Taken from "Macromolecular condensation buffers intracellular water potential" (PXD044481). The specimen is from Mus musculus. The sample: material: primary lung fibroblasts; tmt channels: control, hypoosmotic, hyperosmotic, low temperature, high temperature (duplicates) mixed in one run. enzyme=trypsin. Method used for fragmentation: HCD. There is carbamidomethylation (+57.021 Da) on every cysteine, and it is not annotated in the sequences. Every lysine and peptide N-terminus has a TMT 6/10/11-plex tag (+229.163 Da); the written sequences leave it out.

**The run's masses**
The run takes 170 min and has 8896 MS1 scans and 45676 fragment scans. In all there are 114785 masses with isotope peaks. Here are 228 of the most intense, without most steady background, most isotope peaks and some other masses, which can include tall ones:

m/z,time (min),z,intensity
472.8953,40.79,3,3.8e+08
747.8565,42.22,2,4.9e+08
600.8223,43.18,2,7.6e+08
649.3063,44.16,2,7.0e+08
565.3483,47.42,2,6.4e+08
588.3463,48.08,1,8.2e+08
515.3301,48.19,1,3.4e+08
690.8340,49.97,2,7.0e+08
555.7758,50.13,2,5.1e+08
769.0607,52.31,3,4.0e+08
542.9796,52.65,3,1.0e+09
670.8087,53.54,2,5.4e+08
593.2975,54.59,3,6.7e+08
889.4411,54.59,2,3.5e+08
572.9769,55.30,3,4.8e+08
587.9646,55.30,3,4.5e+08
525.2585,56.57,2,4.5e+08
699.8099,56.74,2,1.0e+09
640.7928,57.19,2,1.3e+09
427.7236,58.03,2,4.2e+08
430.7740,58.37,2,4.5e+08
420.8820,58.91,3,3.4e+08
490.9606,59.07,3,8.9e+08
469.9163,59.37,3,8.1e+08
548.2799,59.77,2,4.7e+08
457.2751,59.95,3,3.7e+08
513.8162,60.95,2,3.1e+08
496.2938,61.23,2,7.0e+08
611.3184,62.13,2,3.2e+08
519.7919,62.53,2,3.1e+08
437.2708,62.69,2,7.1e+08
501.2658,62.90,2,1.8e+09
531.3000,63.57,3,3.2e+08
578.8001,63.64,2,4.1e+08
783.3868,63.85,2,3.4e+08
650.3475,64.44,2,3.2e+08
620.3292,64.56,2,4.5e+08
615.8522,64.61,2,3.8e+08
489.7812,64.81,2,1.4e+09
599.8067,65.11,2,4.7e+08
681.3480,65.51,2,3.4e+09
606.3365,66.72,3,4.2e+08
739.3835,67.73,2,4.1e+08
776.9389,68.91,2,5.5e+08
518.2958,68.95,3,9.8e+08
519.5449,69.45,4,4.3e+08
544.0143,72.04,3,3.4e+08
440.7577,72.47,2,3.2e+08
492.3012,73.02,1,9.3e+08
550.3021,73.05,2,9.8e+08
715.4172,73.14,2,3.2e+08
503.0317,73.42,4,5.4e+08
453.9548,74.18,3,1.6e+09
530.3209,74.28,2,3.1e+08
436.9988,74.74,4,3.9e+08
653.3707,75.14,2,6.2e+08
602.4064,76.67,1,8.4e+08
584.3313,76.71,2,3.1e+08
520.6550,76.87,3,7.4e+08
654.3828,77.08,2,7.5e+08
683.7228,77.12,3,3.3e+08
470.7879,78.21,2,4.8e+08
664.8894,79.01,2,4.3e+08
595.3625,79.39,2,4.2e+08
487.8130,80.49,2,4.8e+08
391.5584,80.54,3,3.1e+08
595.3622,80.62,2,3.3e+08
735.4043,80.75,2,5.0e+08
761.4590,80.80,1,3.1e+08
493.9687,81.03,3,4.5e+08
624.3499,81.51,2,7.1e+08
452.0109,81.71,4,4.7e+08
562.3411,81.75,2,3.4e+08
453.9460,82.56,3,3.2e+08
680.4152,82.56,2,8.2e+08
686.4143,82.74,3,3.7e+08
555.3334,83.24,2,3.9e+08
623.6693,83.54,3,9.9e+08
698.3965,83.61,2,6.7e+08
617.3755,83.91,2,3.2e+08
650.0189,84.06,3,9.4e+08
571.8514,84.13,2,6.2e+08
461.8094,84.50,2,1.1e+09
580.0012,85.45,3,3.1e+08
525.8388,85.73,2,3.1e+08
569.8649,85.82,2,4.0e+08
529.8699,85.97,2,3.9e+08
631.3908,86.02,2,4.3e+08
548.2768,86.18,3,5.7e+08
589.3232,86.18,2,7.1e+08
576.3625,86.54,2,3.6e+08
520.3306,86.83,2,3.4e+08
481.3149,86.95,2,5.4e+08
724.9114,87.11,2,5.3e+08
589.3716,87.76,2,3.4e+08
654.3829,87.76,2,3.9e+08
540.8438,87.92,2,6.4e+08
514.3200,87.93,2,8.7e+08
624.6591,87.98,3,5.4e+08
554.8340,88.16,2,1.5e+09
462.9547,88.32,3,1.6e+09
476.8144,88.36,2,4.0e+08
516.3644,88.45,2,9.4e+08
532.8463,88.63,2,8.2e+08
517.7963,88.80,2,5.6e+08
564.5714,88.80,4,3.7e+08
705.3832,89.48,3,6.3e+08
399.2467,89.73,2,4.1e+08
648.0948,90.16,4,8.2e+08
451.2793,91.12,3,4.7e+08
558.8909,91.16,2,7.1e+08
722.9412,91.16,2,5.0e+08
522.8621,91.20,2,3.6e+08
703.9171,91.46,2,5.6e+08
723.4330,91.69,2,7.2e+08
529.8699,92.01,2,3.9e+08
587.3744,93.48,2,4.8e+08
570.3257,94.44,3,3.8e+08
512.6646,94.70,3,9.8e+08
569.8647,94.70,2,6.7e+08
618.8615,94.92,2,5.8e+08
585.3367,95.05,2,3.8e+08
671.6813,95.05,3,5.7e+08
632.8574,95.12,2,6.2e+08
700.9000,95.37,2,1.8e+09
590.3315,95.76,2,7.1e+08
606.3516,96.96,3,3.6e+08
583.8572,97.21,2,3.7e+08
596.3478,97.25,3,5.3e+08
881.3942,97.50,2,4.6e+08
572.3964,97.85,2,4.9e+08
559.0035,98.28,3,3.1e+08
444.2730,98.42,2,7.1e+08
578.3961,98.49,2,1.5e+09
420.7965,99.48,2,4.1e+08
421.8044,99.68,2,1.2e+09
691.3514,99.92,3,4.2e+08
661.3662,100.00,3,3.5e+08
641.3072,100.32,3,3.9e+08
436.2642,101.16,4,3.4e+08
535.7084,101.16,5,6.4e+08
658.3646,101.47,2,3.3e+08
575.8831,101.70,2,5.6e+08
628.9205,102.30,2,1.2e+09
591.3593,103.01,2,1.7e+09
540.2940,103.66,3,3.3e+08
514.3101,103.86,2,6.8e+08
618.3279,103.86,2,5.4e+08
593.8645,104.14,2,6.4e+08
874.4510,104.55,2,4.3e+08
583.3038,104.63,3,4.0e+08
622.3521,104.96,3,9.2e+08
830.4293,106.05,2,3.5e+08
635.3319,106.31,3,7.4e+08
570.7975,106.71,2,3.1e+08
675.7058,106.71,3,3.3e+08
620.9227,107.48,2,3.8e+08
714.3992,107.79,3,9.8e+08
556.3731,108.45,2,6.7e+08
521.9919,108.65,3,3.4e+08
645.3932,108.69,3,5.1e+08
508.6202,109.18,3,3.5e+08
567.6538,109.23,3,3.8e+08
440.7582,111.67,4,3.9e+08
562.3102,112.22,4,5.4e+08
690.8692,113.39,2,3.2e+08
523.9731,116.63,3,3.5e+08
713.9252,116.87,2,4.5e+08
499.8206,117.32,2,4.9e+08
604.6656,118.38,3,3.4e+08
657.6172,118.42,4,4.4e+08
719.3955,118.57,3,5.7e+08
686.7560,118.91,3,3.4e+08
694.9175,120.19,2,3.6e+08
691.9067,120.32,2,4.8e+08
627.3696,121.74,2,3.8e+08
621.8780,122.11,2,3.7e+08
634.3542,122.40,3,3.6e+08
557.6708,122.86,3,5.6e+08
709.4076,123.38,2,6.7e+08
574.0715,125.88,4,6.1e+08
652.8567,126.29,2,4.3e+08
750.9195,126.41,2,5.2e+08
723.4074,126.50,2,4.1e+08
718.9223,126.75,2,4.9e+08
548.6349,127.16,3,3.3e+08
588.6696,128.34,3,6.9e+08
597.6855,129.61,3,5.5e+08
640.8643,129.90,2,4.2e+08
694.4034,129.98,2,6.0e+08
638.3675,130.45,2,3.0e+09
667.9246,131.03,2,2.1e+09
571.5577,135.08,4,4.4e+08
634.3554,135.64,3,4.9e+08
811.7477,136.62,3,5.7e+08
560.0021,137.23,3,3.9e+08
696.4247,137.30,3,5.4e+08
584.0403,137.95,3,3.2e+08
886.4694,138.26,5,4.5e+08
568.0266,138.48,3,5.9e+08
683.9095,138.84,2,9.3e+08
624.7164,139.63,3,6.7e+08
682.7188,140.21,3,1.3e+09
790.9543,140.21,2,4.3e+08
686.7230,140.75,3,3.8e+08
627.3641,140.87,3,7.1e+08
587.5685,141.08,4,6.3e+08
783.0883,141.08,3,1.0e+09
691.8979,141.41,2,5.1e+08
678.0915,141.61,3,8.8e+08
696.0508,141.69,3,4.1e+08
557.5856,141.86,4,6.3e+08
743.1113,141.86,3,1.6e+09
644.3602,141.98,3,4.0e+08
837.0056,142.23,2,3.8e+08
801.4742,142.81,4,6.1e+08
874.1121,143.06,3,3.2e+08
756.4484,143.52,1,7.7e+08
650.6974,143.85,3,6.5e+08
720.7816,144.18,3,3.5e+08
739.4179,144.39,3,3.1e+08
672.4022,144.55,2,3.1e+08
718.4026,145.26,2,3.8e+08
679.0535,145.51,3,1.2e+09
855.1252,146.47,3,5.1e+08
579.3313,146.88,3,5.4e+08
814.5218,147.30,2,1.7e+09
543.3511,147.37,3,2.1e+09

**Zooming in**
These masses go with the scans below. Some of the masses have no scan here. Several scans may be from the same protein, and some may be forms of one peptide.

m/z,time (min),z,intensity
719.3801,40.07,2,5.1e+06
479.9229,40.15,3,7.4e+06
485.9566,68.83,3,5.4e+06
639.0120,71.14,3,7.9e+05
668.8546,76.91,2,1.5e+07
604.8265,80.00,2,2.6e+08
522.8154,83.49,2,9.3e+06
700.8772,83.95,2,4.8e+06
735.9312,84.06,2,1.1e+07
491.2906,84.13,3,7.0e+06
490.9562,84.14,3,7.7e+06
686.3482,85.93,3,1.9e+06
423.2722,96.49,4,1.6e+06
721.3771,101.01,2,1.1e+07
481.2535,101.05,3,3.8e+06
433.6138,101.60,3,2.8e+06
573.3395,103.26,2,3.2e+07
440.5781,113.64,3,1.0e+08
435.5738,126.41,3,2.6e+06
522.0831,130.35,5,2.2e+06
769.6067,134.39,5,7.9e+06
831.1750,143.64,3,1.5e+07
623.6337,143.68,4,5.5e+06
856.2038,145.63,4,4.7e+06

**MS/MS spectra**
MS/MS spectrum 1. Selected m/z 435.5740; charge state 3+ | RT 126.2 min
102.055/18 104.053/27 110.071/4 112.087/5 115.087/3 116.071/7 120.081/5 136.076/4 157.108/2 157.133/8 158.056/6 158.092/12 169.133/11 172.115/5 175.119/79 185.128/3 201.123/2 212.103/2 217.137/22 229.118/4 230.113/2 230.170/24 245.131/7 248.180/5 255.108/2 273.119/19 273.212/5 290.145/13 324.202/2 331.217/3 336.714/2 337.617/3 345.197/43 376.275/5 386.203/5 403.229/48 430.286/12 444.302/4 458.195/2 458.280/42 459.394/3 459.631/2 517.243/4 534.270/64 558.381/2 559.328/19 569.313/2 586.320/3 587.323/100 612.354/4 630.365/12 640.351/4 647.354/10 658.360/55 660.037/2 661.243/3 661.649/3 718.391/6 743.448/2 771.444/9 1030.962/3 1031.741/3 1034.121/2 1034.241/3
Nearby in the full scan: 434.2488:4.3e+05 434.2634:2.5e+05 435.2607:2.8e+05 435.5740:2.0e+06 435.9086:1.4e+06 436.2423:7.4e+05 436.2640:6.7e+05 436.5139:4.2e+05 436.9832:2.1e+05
Fragment matches: 175.119: y1; 290.145: y2; 403.229: y3; 534.270: y4; 647.354: y5; 718.391: y6; 345.197: b1; 458.280: b2; 587.323: b3; 658.360: b4; 771.444: b5; 157.108: y1-H2O; 158.092: y1-NH3; 273.119: y2-NH3; 386.203: y3-NH3; 517.243: y4-NH3; 569.313: b3-H2O; 640.351: b4-H2O; 430.286: a2; 559.328: a3; 630.365: a4; 743.448: a5; 157.133: internal AL-CO; 185.128: internal AL; 201.123: internal LD-CO; 217.137: internal LM-CO; 229.118: internal LD; 245.131: internal LM; 102.055: E immonium; 104.053: M immonium; 112.087: R-NH3 immonium; 230.170: whole tag
Matches:
1) DLEALMLDR 99%
Protein: Phosphoglucomutase-1 (Pgm1, Q9D0F9)

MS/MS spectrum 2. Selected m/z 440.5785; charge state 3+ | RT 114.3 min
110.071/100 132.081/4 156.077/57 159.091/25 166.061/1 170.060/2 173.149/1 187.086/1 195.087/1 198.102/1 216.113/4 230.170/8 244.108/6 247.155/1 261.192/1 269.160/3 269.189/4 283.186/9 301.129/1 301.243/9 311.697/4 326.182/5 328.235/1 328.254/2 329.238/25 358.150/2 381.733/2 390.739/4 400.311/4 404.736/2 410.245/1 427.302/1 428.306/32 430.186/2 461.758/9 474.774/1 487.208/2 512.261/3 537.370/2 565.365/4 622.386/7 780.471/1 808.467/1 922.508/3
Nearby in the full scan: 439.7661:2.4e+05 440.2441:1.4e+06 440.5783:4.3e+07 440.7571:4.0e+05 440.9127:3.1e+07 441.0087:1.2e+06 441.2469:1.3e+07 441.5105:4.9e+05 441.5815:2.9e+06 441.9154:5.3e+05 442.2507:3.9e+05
Fragment matches: 156.077: y1; 269.160: y2; 326.182: y3; 512.261: y4; 329.238: b1; 428.306: b2; 565.365: b3; 283.186: b3++; 622.386: b4; 311.697: b4++; 808.467: b5; 404.736: b5++; 301.243: a1; 400.311: a2; 537.370: a3; 780.471: a5; 195.087: internal HG; 216.113: internal GW-CO; 244.108: internal GW; 430.186: internal GWW; 487.208: internal GWWG; 110.071: H immonium; 159.091: W immonium; 230.170: whole tag
Matches:
1) VVHGWWGIH 99%
Protein: Starch-binding domain-containing protein 1 (Stbd1, Q8C7E7)

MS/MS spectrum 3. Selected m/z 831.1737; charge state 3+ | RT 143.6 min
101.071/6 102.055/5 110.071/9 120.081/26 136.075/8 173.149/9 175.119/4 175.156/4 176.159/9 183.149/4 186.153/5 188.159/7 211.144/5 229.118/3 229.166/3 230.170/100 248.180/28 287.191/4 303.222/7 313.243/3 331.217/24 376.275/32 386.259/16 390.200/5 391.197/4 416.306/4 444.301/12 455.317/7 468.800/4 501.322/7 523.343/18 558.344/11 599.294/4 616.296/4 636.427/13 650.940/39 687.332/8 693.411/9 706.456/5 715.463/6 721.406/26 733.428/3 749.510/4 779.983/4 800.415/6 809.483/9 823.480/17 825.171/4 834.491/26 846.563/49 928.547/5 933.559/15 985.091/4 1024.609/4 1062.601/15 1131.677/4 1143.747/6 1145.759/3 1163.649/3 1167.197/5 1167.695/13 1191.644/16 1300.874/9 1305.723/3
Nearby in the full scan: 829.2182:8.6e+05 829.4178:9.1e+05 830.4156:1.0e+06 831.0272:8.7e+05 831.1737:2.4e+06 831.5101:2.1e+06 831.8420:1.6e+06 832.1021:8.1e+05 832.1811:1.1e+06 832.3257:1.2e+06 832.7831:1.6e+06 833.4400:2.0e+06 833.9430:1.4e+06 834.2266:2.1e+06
Fragment matches: 376.275: y1; 523.343: y2; 636.427: y3; 749.510: y4; 846.563: y5; 1300.874: y7; 650.940: y7++; 715.463: y8++; 779.983: y9++; 1024.609: y14++; 331.217: b1; 444.301: b2; 501.322: b3; 558.344: b4; 721.406: b5; 834.491: b6; 933.559: b7; 1062.601: b8; 1191.644: b9; 823.480: b11++; 928.547: b13++; 985.091: b14++; 706.456: y8-H2O++; 303.222: a1; 416.306: a2; 693.411: a5; 1163.649: a9; 825.171: precursor-H2O+++; 183.149: internal PL-CO; 211.144: internal PL; 229.118: internal VE; 391.197: internal LGGY; 455.317: internal PK; 102.055: E immonium; 120.081: F immonium; 136.075: Y immonium; 230.170: whole tag
Matches:
1) TLGGYLVEEPKPLLFK 99%
Protein: Netrin receptor UNC5B (Unc5b, Q8K1S3)

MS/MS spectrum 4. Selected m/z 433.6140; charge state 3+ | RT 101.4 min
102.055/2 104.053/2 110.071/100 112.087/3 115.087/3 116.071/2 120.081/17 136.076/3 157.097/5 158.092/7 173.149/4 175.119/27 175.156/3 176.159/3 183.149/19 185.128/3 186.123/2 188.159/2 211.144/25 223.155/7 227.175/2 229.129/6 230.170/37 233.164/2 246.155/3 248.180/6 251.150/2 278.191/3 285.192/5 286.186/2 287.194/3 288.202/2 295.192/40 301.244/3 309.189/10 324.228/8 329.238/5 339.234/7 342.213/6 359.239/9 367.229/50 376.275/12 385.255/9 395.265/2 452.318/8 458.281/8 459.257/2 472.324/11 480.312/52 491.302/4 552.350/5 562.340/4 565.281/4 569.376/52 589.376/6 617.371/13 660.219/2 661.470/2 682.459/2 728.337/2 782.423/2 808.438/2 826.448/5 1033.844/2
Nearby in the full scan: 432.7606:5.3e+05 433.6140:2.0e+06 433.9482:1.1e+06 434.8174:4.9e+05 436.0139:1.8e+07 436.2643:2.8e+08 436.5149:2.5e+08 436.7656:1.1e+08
Fragment matches: 175.119: y1; 246.155: y2; 359.239: y3; 472.324: y4; 569.376: y5; 285.192: y5++; 682.459: y6; 367.229: b1; 480.312: b2; 617.371: b3; 309.189: b3++; 158.092: y1-NH3; 229.129: y2-NH3; 342.213: y3-NH3; 552.350: y5-NH3; 339.234: a1; 452.318: a2; 589.376: a3; 183.149: internal IP-CO; 185.128: internal LA; 211.144: internal IP; 223.155: internal IH-CO; 227.175: internal LL; 251.150: internal IH; 324.228: internal IPL; 395.265: internal PLLA; 110.071: H immonium; 112.087: R-NH3 immonium; 230.170: whole tag
Matches:
1) HIHIPLLAR 99%
Protein: Retinol dehydrogenase 14 (Rdh14, Q9ERI6)

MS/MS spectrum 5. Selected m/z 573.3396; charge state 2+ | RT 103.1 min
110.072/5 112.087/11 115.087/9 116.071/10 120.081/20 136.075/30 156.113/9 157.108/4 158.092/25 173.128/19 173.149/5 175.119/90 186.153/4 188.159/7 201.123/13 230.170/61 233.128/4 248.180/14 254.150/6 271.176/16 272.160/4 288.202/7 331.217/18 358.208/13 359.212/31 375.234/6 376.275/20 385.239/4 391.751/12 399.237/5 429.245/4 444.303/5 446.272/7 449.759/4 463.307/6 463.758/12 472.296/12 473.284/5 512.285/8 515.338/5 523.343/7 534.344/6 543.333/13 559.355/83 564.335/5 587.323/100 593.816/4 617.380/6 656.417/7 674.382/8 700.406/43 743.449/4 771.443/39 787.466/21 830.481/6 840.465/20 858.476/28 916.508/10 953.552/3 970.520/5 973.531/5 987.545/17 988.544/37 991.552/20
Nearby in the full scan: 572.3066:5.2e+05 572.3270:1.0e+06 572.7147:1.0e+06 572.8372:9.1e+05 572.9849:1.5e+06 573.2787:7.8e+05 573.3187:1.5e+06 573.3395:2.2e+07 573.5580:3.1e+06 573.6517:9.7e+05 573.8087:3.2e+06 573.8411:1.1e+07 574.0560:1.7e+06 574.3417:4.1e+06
Fragment matches: 175.119: y1; 288.202: y2; 375.234: y3; 446.272: y4; 559.355: y5; 674.382: y6; 787.466: y7; 359.212: b1; 472.296: b2; 587.323: b3; 700.406: b4; 771.443: b5; 858.476: b6; 157.108: y1-H2O; 158.092: y1-NH3; 271.176: y2-NH3; 358.208: y3-NH3; 429.245: y4-NH3; 840.465: b6-H2O; 953.552: b7-H2O; 331.217: a1; 444.303: a2; 743.449: a5; 830.481: a6; 564.335: precursor-H2O++; 173.128: internal SL-CO; 201.123: internal SL; 254.150: internal LAS-H2O; 272.160: internal LAS; 112.087: R-NH3 immonium; 230.170: whole tag
Matches:
1) ELDLASLR 99%
Protein: Retinol dehydrogenase 14 (Rdh14, Q9ERI6)

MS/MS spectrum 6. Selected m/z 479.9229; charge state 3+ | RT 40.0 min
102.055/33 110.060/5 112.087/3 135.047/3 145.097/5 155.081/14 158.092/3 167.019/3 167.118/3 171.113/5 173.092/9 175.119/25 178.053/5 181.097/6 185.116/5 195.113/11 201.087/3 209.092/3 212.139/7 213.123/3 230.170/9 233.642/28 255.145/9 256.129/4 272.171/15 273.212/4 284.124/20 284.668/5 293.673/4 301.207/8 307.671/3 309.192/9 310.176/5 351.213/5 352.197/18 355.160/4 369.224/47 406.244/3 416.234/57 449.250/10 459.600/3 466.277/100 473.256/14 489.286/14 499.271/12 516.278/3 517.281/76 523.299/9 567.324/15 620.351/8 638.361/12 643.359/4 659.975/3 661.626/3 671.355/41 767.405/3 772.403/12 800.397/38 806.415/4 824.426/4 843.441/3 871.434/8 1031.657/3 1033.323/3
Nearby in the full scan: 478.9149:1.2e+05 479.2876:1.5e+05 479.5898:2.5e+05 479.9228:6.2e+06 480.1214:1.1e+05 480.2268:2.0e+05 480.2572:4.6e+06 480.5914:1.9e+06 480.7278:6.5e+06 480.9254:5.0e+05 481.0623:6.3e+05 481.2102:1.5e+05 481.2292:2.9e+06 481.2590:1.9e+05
Fragment matches: 175.119: y1; 272.171: y2; 369.224: y3; 185.116: y3++; 466.277: y4; 233.642: y4++; 567.324: y5; 638.361: y6; 767.405: y7; 824.426: y8; 301.207: b1; 416.234: b2; 517.281: b3; 671.355: b5; 800.397: b6; 871.434: b7; 158.092: y1-NH3; 255.145: y2-NH3; 351.213: y3-H2O; 352.197: y3-NH3; 449.250: y4-NH3; 620.351: y6-H2O; 806.415: y8-H2O; 499.271: b3-H2O; 273.212: a1; 489.286: a3; 643.359: a5; 772.403: a6; 843.441: a7; 145.097: internal AT-CO; 155.081: internal PG; 167.118: internal PP-CO; 173.092: internal AT; 195.113: internal PP; 201.087: internal EA; 256.129: internal TPG; 284.124: internal PGE; 355.160: internal PGEA; 102.055: E immonium; 112.087: R-NH3 immonium; 230.170: whole tag
Matches:
1) ADTPGEATPPPR 99%
Protein: LRP chaperone MESD (Mesd, Q9ERE7)

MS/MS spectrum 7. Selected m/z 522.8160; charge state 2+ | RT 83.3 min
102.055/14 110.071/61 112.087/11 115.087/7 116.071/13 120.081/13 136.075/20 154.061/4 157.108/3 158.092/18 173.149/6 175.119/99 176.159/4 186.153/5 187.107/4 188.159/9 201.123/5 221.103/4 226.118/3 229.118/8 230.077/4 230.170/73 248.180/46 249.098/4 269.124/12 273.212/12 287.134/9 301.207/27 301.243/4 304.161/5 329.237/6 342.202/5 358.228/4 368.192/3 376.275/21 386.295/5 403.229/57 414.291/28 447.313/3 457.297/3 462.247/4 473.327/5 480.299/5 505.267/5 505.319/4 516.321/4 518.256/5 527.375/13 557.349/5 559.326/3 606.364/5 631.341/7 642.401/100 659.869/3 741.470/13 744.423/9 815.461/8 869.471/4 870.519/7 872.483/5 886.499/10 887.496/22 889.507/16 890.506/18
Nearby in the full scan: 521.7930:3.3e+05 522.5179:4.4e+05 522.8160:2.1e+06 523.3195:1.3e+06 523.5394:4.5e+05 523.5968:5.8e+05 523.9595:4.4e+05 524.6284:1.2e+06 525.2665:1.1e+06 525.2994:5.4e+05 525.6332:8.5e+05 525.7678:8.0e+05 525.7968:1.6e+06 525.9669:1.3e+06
Fragment matches: 175.119: y1; 304.161: y2; 403.229: y3; 518.256: y4; 631.341: y5; 744.423: y6; 301.207: b1; 414.291: b2; 527.375: b3; 642.401: b4; 741.470: b5; 870.519: b6; 157.108: y1-H2O; 158.092: y1-NH3; 287.134: y2-NH3; 273.212: a1; 386.295: a2; 201.123: internal LD-CO; 229.118: internal LD; 342.202: internal LLD; 102.055: E immonium; 112.087: R-NH3 immonium; 230.170: whole tag
Matches:
1) ALLDVER 99%
Protein: E3 ubiquitin-protein ligase TRIM65 (Trim65, Q8BFW4)

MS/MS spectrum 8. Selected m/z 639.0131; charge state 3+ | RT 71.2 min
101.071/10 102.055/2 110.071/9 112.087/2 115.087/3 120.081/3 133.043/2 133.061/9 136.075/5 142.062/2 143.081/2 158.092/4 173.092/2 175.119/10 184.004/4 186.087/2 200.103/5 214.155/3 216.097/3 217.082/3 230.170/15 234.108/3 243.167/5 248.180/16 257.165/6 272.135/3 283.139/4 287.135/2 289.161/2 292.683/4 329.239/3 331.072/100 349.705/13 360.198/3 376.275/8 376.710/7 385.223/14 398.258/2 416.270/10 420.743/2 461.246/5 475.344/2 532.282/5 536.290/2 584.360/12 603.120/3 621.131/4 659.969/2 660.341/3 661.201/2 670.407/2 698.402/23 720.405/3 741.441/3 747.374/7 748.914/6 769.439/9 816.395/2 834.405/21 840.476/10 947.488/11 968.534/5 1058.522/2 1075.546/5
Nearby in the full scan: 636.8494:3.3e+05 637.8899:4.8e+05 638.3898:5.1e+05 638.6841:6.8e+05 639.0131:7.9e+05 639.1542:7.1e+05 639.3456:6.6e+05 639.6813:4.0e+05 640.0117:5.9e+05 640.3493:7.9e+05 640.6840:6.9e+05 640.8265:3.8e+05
Fragment matches: 175.119: y1; 289.161: y2; 360.198: y3; 461.246: y4; 532.282: y5; 660.341: y6; 747.374: y7; 834.405: y8; 947.488: y9; 1075.546: y10; 329.239: b1; 416.270: b2; 584.360: b4; 698.402: b5; 769.439: b6; 840.476: b7; 968.534: b8; 158.092: y1-NH3; 272.135: y2-NH3; 816.395: y8-H2O; 1058.522: y10-NH3; 398.258: b2-H2O; 670.407: a5; 741.441: a6; 283.139: internal PAN; 287.135: internal SQA; 101.071: Q immonium; 112.087: R-NH3 immonium; 230.170: whole tag
Matches:
1) VSPANAAQISSQATANR 99%
Protein: Potassium channel tetramerisation domain containing 18 (Kctd18, E0CZ26)

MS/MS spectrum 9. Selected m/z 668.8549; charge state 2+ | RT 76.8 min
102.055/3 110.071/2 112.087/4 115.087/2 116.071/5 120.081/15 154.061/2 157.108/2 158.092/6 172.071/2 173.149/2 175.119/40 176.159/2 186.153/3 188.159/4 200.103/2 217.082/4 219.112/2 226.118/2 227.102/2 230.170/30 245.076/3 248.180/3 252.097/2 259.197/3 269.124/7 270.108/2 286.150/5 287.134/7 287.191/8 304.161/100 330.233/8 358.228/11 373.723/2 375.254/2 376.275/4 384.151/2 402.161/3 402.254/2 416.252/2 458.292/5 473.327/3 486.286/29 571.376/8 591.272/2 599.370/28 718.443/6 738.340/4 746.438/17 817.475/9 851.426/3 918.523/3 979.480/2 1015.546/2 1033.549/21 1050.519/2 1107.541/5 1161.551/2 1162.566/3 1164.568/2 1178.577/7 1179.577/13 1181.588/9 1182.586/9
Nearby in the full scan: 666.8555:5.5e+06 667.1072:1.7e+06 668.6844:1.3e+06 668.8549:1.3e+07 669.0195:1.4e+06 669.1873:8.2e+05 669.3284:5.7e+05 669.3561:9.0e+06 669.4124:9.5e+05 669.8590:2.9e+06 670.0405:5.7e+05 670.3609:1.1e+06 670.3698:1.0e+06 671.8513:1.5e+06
Fragment matches: 175.119: y1; 304.161: y2; 591.272: y5; 738.340: y6; 851.426: y7; 979.480: y8; 1050.519: y9; 287.191: b1; 358.228: b2; 486.286: b3; 599.370: b4; 746.438: b5; 817.475: b6; 918.523: b7; 1033.549: b8; 157.108: y1-H2O; 158.092: y1-NH3; 286.150: y2-H2O; 287.134: y2-NH3; 402.161: y3-NH3; 1015.546: b8-H2O; 259.197: a1; 330.233: a2; 458.292: a3; 571.376: a4; 718.443: a5; 200.103: internal AQ; 217.082: internal TD; 219.112: internal FA; 245.076: internal DE; 102.055: E immonium; 112.087: R-NH3 immonium; 120.081: F immonium; 230.170: whole tag
Matches:
1) GAQLFATDER 99%
Protein: tRNA N6-adenosine threonylcarbamoyltransferase (Osgep, Q8BWU5)

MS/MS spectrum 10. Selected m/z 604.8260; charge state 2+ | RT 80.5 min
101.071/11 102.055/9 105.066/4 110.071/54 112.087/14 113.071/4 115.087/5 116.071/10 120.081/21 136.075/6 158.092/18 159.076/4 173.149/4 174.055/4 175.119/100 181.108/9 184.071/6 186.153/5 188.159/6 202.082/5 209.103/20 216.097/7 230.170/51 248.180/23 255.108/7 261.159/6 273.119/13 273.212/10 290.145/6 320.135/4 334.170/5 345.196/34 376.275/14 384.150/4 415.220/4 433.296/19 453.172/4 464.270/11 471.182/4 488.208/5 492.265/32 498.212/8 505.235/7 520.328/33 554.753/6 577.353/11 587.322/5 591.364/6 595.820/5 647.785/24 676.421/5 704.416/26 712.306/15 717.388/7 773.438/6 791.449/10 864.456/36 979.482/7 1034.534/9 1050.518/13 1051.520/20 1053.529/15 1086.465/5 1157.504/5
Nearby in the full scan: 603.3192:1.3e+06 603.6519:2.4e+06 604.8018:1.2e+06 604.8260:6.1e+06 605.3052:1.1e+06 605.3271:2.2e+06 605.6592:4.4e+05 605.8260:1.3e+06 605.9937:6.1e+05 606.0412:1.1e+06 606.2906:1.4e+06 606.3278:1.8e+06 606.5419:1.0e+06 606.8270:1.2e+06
Fragment matches: 175.119: y1; 290.145: y2; 505.235: y4; 717.388: y6; 864.456: y7; 345.196: b1; 492.265: b2; 704.416: b4; 791.449: b5; 1034.534: b7; 158.092: y1-NH3; 273.119: y2-NH3; 488.208: y4-NH3; 773.438: b5-H2O; 464.270: a2; 577.353: a3; 676.421: a4; 595.820: precursor-H2O++; 216.097: internal SQ; 261.159: internal FL; 101.071: Q immonium; 112.087: R-NH3 immonium; 120.081: F immonium; 230.170: whole tag
Matches:
1) DFLVSQDR 99%
Protein: LRP chaperone MESD (Mesd, Q9ERE7)

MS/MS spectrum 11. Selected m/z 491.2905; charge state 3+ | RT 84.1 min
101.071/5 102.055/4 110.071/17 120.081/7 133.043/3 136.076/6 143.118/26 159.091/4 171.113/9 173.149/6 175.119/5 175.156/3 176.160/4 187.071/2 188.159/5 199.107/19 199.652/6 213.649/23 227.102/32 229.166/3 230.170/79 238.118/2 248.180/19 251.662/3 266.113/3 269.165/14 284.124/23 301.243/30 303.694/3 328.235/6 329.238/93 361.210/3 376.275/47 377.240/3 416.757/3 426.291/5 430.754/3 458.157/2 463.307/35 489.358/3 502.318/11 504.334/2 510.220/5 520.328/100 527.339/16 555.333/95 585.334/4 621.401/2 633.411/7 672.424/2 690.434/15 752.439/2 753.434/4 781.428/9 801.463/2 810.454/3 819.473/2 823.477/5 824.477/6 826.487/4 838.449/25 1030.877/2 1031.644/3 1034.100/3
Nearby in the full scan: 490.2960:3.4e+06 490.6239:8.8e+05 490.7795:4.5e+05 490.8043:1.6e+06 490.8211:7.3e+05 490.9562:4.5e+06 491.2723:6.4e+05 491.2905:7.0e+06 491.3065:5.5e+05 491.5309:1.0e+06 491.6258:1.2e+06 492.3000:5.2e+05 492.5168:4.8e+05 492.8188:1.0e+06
Fragment matches: 376.275: y1; 463.307: y2; 520.328: y3; 633.411: y4; 690.434: y5; 819.473: y6; 329.238: b1; 426.291: b2; 555.333: b3; 781.428: b5; 838.449: b6; 502.318: y3-H2O; 251.662: y3-H2O++; 672.424: y5-H2O; 801.463: y6-H2O; 301.243: a1; 527.339: a3; 753.434: a5; 810.454: a6; 143.118: internal GL-CO; 171.113: internal GL; 187.071: internal EG; 199.107: internal PE-CO; 227.102: internal PE; 266.113: internal PEG-H2O; 284.124: internal PEG; 510.220: internal PEPEG; 102.055: E immonium; 230.170: whole tag
Matches:
1) VPEPEGLGSK with an M+1 precursor 99%
Protein: Isoform PLEC-1A of Plectin (Plec, Q9QXS1-3)

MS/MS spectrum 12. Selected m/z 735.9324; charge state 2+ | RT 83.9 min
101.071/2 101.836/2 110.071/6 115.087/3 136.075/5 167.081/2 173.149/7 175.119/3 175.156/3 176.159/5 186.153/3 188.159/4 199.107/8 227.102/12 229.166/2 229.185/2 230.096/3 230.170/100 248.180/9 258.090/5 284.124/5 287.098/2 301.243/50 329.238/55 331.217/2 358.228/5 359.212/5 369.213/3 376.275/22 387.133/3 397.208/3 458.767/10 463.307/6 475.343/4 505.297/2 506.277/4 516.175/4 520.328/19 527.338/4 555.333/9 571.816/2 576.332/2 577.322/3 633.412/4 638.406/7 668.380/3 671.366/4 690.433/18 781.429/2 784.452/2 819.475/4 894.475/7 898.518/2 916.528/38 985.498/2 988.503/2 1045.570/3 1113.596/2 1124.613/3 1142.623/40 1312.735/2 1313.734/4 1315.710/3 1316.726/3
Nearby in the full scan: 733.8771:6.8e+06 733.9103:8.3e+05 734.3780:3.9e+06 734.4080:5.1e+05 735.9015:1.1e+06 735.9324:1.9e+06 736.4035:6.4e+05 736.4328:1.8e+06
Fragment matches: 376.275: y1; 463.307: y2; 520.328: y3; 633.412: y4; 690.433: y5; 819.475: y6; 916.528: y7; 458.767: y7++; 1045.570: y8; 1142.623: y9; 571.816: y9++; 329.238: b1; 555.333: b3; 781.429: b5; 898.518: y7-H2O; 1124.613: y9-H2O; 301.243: a1; 527.338: a3; 199.107: internal PE-CO; 227.102: internal PE; 284.124: internal PEG; 397.208: internal PEGL; 230.170: whole tag
Matches:
1) VPEPEGLGSK 99%
Protein: Isoform PLEC-1A of Plectin (Plec, Q9QXS1-3)

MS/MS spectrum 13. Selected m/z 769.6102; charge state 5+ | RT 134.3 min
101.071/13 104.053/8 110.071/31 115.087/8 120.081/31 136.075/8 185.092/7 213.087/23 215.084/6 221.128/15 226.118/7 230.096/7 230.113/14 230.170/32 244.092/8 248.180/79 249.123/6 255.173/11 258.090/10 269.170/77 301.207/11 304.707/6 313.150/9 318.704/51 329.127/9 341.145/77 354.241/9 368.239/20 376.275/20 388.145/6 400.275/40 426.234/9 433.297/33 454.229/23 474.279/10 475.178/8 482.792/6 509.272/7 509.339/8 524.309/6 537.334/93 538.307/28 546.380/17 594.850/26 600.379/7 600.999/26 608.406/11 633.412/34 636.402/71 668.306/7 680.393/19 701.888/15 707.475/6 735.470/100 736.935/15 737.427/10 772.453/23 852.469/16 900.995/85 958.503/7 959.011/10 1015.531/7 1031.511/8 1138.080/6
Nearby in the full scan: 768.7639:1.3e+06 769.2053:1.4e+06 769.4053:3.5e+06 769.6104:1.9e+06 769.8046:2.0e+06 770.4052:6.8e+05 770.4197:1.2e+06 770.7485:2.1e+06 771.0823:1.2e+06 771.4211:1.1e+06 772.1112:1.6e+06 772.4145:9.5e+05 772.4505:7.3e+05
Fragment matches: none made
Matches: no reliable match

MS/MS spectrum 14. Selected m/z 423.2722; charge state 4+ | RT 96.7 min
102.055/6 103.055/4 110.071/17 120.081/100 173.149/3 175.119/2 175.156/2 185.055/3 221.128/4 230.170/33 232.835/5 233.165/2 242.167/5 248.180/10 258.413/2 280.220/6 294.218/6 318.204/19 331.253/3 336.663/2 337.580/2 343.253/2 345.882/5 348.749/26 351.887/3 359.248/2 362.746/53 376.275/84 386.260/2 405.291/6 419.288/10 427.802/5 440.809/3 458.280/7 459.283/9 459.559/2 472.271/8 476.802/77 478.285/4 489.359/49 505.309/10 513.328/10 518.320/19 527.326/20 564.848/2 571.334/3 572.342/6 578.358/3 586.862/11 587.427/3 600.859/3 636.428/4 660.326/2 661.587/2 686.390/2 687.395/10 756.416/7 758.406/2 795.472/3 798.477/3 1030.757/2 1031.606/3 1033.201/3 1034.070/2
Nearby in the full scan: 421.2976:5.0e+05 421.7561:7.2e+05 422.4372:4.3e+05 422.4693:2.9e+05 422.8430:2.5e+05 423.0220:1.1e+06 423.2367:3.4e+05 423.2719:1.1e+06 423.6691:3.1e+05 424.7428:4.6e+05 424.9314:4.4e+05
Fragment matches: 376.275: y1; 489.359: y2; 636.428: y3; 587.427: b1; 294.218: b1++; 362.746: b2++; 242.167: b2+++; 419.288: b3++; 476.802: b4++; 318.204: b4+++; 527.326: b5++; 351.887: b5+++; 600.859: b6++; 359.248: y1-NH3; 518.320: b5-H2O++; 110.071: H immonium; 120.081: F immonium; 230.170: whole tag
Matches:
1) KHLDTFLK with an M+1 precursor 99%
Protein: Thiopurine S-methyltransferase (Tpmt, O55060)

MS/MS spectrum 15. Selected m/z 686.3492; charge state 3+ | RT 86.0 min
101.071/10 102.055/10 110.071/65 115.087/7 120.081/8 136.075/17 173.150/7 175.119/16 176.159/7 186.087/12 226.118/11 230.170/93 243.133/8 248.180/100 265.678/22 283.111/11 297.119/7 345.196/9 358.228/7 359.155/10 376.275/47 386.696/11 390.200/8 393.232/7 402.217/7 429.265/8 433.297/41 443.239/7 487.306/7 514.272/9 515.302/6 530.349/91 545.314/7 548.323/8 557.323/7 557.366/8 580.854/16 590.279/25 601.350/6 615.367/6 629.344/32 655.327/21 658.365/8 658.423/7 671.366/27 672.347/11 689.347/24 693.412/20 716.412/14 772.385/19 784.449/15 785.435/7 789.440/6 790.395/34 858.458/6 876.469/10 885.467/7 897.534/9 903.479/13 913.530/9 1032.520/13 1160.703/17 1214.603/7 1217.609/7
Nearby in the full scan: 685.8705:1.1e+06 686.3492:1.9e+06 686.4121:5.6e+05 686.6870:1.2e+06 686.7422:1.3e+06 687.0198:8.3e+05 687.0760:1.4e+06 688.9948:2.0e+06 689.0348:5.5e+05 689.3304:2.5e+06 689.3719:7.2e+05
Fragment matches: 376.275: y1; 433.297: y2; 530.349: y3; 265.678: y3++; 693.412: y4; 390.200: b1; 590.279: b3; 689.347: b4; 790.395: b5; 903.479: b6; 1032.520: b7; 1217.609: b9; 772.385: b5-H2O; 885.467: b6-H2O; 101.071: Q immonium; 102.055: E immonium; 136.075: Y immonium; 230.170: whole tag
Matches:
1) CAEVTLEGQM(+15.99)YPGK 99%
Protein: LRP chaperone MESD (Mesd, Q9ERE7)

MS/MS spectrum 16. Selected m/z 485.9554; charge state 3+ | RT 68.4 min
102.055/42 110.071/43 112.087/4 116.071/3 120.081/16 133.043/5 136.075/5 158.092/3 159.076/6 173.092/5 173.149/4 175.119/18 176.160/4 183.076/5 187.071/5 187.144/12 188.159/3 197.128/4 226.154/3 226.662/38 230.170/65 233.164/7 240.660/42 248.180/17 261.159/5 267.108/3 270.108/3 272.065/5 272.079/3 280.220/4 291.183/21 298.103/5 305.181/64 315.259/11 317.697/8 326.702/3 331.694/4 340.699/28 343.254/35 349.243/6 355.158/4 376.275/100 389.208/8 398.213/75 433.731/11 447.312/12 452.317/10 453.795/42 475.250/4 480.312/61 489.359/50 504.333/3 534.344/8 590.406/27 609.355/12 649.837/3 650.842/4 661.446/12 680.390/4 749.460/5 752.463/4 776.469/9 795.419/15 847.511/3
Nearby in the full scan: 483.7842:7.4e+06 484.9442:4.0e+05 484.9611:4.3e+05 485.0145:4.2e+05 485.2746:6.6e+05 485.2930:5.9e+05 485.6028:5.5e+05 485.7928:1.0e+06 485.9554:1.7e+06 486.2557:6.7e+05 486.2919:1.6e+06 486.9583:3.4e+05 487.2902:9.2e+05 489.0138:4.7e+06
Fragment matches: 376.275: y1; 489.359: y2; 590.406: y3; 661.446: y4; 776.469: y5; 847.511: y6; 343.254: b1; 480.312: b2; 240.660: b2++; 609.355: b3; 305.181: b3++; 680.390: b4; 340.699: b4++; 795.419: b5; 398.213: b5++; 433.731: b6++; 331.694: b4-H2O++; 389.208: b5-H2O++; 475.250: b7-H2O++; 315.259: a1; 452.317: a2; 159.076: internal AD-CO; 173.092: internal AT; 187.071: internal AD; 267.108: internal HE; 102.055: E immonium; 110.071: H immonium; 230.170: whole tag
Matches:
1) LHEADATLK 99%
Protein: Golgin subfamily A member 5 (Golga5, Q9QYE6)

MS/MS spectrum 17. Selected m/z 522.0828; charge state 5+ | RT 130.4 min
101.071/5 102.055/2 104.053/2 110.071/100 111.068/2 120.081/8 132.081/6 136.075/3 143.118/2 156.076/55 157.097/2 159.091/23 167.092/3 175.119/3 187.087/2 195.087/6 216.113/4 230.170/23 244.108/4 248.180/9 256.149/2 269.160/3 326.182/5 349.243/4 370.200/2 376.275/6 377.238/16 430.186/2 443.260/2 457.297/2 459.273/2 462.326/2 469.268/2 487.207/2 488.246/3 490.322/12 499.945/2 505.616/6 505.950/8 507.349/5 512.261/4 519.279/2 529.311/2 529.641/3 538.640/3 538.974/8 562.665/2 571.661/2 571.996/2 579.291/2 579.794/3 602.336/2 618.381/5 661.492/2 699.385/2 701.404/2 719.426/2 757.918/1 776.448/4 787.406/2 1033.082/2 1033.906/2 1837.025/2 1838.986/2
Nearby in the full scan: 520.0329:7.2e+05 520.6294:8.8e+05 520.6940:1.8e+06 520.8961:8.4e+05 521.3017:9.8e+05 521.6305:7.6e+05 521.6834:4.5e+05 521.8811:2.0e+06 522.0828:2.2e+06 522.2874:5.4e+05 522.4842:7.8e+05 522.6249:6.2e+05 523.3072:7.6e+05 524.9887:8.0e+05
Fragment matches: 156.076: y1; 269.160: y2; 326.182: y3; 512.261: y4; 377.238: b1; 490.322: b2; 618.381: b3; 719.426: b4; 776.448: b5; 579.291: b8++; 757.918: b9++; 505.616: b9+++; 538.640: b10+++; 571.661: b11+++; 349.243: a1; 462.326: a2; 167.092: internal GH-CO; 195.087: internal GH; 216.113: internal GW-CO; 244.108: internal GW; 430.186: internal GWW; 487.207: internal GWWG; 602.336: internal EDK; 701.404: internal EDKV; 101.071: Q immonium; 102.055: E immonium; 110.071: H immonium; 120.081: F immonium; 159.091: W immonium; 230.170: whole tag; 505.950: b9+++ isotope; 538.974: b10+++ isotope; 571.996: b11+++ isotope; 579.794: b8++ isotope
Matches:
1) FLQTGHEDKVVHGWWGIH with an M+2 precursor 99%
Protein: Starch-binding domain-containing protein 1 (Stbd1, Q8C7E7)

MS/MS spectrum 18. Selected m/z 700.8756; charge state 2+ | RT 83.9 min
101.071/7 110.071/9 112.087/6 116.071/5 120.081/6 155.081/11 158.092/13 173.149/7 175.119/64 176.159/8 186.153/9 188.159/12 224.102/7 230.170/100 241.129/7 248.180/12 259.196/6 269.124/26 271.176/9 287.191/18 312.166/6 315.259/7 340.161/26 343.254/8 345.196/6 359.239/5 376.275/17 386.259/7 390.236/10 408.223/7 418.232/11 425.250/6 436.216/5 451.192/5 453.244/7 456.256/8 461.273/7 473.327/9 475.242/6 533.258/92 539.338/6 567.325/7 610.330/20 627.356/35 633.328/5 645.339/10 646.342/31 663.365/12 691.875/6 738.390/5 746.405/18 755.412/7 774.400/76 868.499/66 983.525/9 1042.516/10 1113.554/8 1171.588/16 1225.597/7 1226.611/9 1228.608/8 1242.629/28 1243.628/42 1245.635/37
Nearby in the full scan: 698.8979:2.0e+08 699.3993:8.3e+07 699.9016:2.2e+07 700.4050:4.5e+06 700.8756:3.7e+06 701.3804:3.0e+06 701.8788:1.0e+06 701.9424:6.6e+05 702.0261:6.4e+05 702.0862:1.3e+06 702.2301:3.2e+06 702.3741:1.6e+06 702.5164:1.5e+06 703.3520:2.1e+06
Fragment matches: 175.119: y1; 359.239: y3; 627.356: y6; 755.412: y7; 868.499: y8; 983.525: y9; 287.191: b1; 418.232: b2; 533.258: b3; 646.342: b4; 774.400: b5; 1042.516: b8; 1113.554: b9; 158.092: y1-NH3; 271.176: y2-NH3; 456.256: y4-NH3; 610.330: y6-NH3; 738.390: y7-NH3; 259.196: a1; 390.236: a2; 746.405: a5; 691.875: precursor-H2O++; 155.081: internal PG; 269.124: internal PGN; 340.161: internal PGNA; 453.244: internal PGNAL; 101.071: Q immonium; 112.087: R-NH3 immonium; 230.170: whole tag
Matches:
1) GMDLQPGNALR 99%
Protein: Leucine-rich repeat-containing protein 47 (Lrrc47, Q505F5)

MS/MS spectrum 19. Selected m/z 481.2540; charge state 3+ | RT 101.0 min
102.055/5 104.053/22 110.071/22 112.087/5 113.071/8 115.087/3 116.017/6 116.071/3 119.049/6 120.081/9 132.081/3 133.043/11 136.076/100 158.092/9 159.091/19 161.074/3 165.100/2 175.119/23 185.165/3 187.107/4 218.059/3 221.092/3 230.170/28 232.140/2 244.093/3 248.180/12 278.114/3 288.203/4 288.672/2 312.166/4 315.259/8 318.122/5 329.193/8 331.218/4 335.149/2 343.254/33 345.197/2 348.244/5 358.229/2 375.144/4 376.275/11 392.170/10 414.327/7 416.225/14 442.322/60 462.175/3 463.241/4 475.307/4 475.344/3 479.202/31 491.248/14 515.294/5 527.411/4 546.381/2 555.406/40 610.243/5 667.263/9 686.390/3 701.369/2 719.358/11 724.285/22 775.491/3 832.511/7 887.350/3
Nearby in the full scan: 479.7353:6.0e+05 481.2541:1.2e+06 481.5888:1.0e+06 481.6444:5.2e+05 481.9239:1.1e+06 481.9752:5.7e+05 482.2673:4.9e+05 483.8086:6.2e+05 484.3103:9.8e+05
Fragment matches: 175.119: y1; 335.149: y2; 392.170: y3; 479.202: y4; 610.243: y5; 667.263: y6; 724.285: y7; 887.350: y8; 343.254: b1; 442.322: b2; 555.406: b3; 775.491: b5; 832.511: b6; 158.092: y1-NH3; 318.122: y2-NH3; 375.144: y3-NH3; 462.175: y4-NH3; 315.259: a1; 414.327: a2; 527.411: a3; 218.059: internal GC; 221.092: internal YG; 278.114: internal YGG; 104.053: M immonium; 112.087: R-NH3 immonium; 133.043: C(cam) immonium; 136.076: Y immonium; 230.170: whole tag
Matches:
1) LVIYGGMSGCR 99%
Protein: Host cell factor 1 (Hcfc1, Q61191)

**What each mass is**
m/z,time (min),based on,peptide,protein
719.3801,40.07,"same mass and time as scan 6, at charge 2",ADTPGEATPPPR,Mesd
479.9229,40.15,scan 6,ADTPGEATPPPR,Mesd
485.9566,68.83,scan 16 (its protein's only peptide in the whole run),LHEADATLK,Golga5 (rests on one peptide)
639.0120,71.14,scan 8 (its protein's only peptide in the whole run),VSPANAAQISSQATANR,Kctd18 (rests on one peptide)
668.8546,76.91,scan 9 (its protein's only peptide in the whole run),GAQLFATDER,Osgep (rests on one peptide)
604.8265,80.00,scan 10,DFLVSQDR,Mesd
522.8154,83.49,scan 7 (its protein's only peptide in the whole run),ALLDVER,Trim65 (rests on one peptide)
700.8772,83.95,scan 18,GMDLQPGNALR,Lrrc47
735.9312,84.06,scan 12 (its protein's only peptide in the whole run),VPEPEGLGSK,Plec (rests on one peptide)
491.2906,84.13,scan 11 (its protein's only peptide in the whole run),VPEPEGLGSK with an M+1 precursor,Plec (rests on one peptide)
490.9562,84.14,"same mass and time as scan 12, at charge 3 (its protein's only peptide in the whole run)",VPEPEGLGSK,Plec (rests on one peptide)
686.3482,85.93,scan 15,CAEVTLEGQM(+15.99)YPGK,Mesd
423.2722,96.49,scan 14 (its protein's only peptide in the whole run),KHLDTFLK with an M+1 precursor,Tpmt (rests on one peptide)
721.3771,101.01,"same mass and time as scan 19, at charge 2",LVIYGGMSGCR,Hcfc1
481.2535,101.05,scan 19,LVIYGGMSGCR,Hcfc1
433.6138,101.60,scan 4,HIHIPLLAR,Rdh14
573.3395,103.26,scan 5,ELDLASLR,Rdh14
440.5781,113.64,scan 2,VVHGWWGIH,Stbd1
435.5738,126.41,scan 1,DLEALMLDR,Pgm1
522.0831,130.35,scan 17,FLQTGHEDKVVHGWWGIH with an M+2 precursor,Stbd1
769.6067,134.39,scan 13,no label,-
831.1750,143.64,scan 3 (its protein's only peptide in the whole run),TLGGYLVEEPKPLLFK,Unc5b (rests on one peptide)
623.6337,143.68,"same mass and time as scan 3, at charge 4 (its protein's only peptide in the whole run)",TLGGYLVEEPKPLLFK,Unc5b (rests on one peptide)
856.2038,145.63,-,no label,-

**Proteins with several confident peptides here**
- Scans 2 and 17: 2 peptides of Starch-binding domain-containing protein 1 (Stbd1, Q8C7E7). These scans cover residues 321-338 of its 338 residues.
- Scans 4 and 5: 2 peptides of Retinol dehydrogenase 14 (Rdh14, Q9ERI6). These scans cover residues 111-118 and 255-263 of its 334 residues.
- Scans 6, 10 and 15: 3 peptides of LRP chaperone MESD (Mesd, Q9ERE7). These scans cover residues 30-41 and 163-184 of its 224 residues.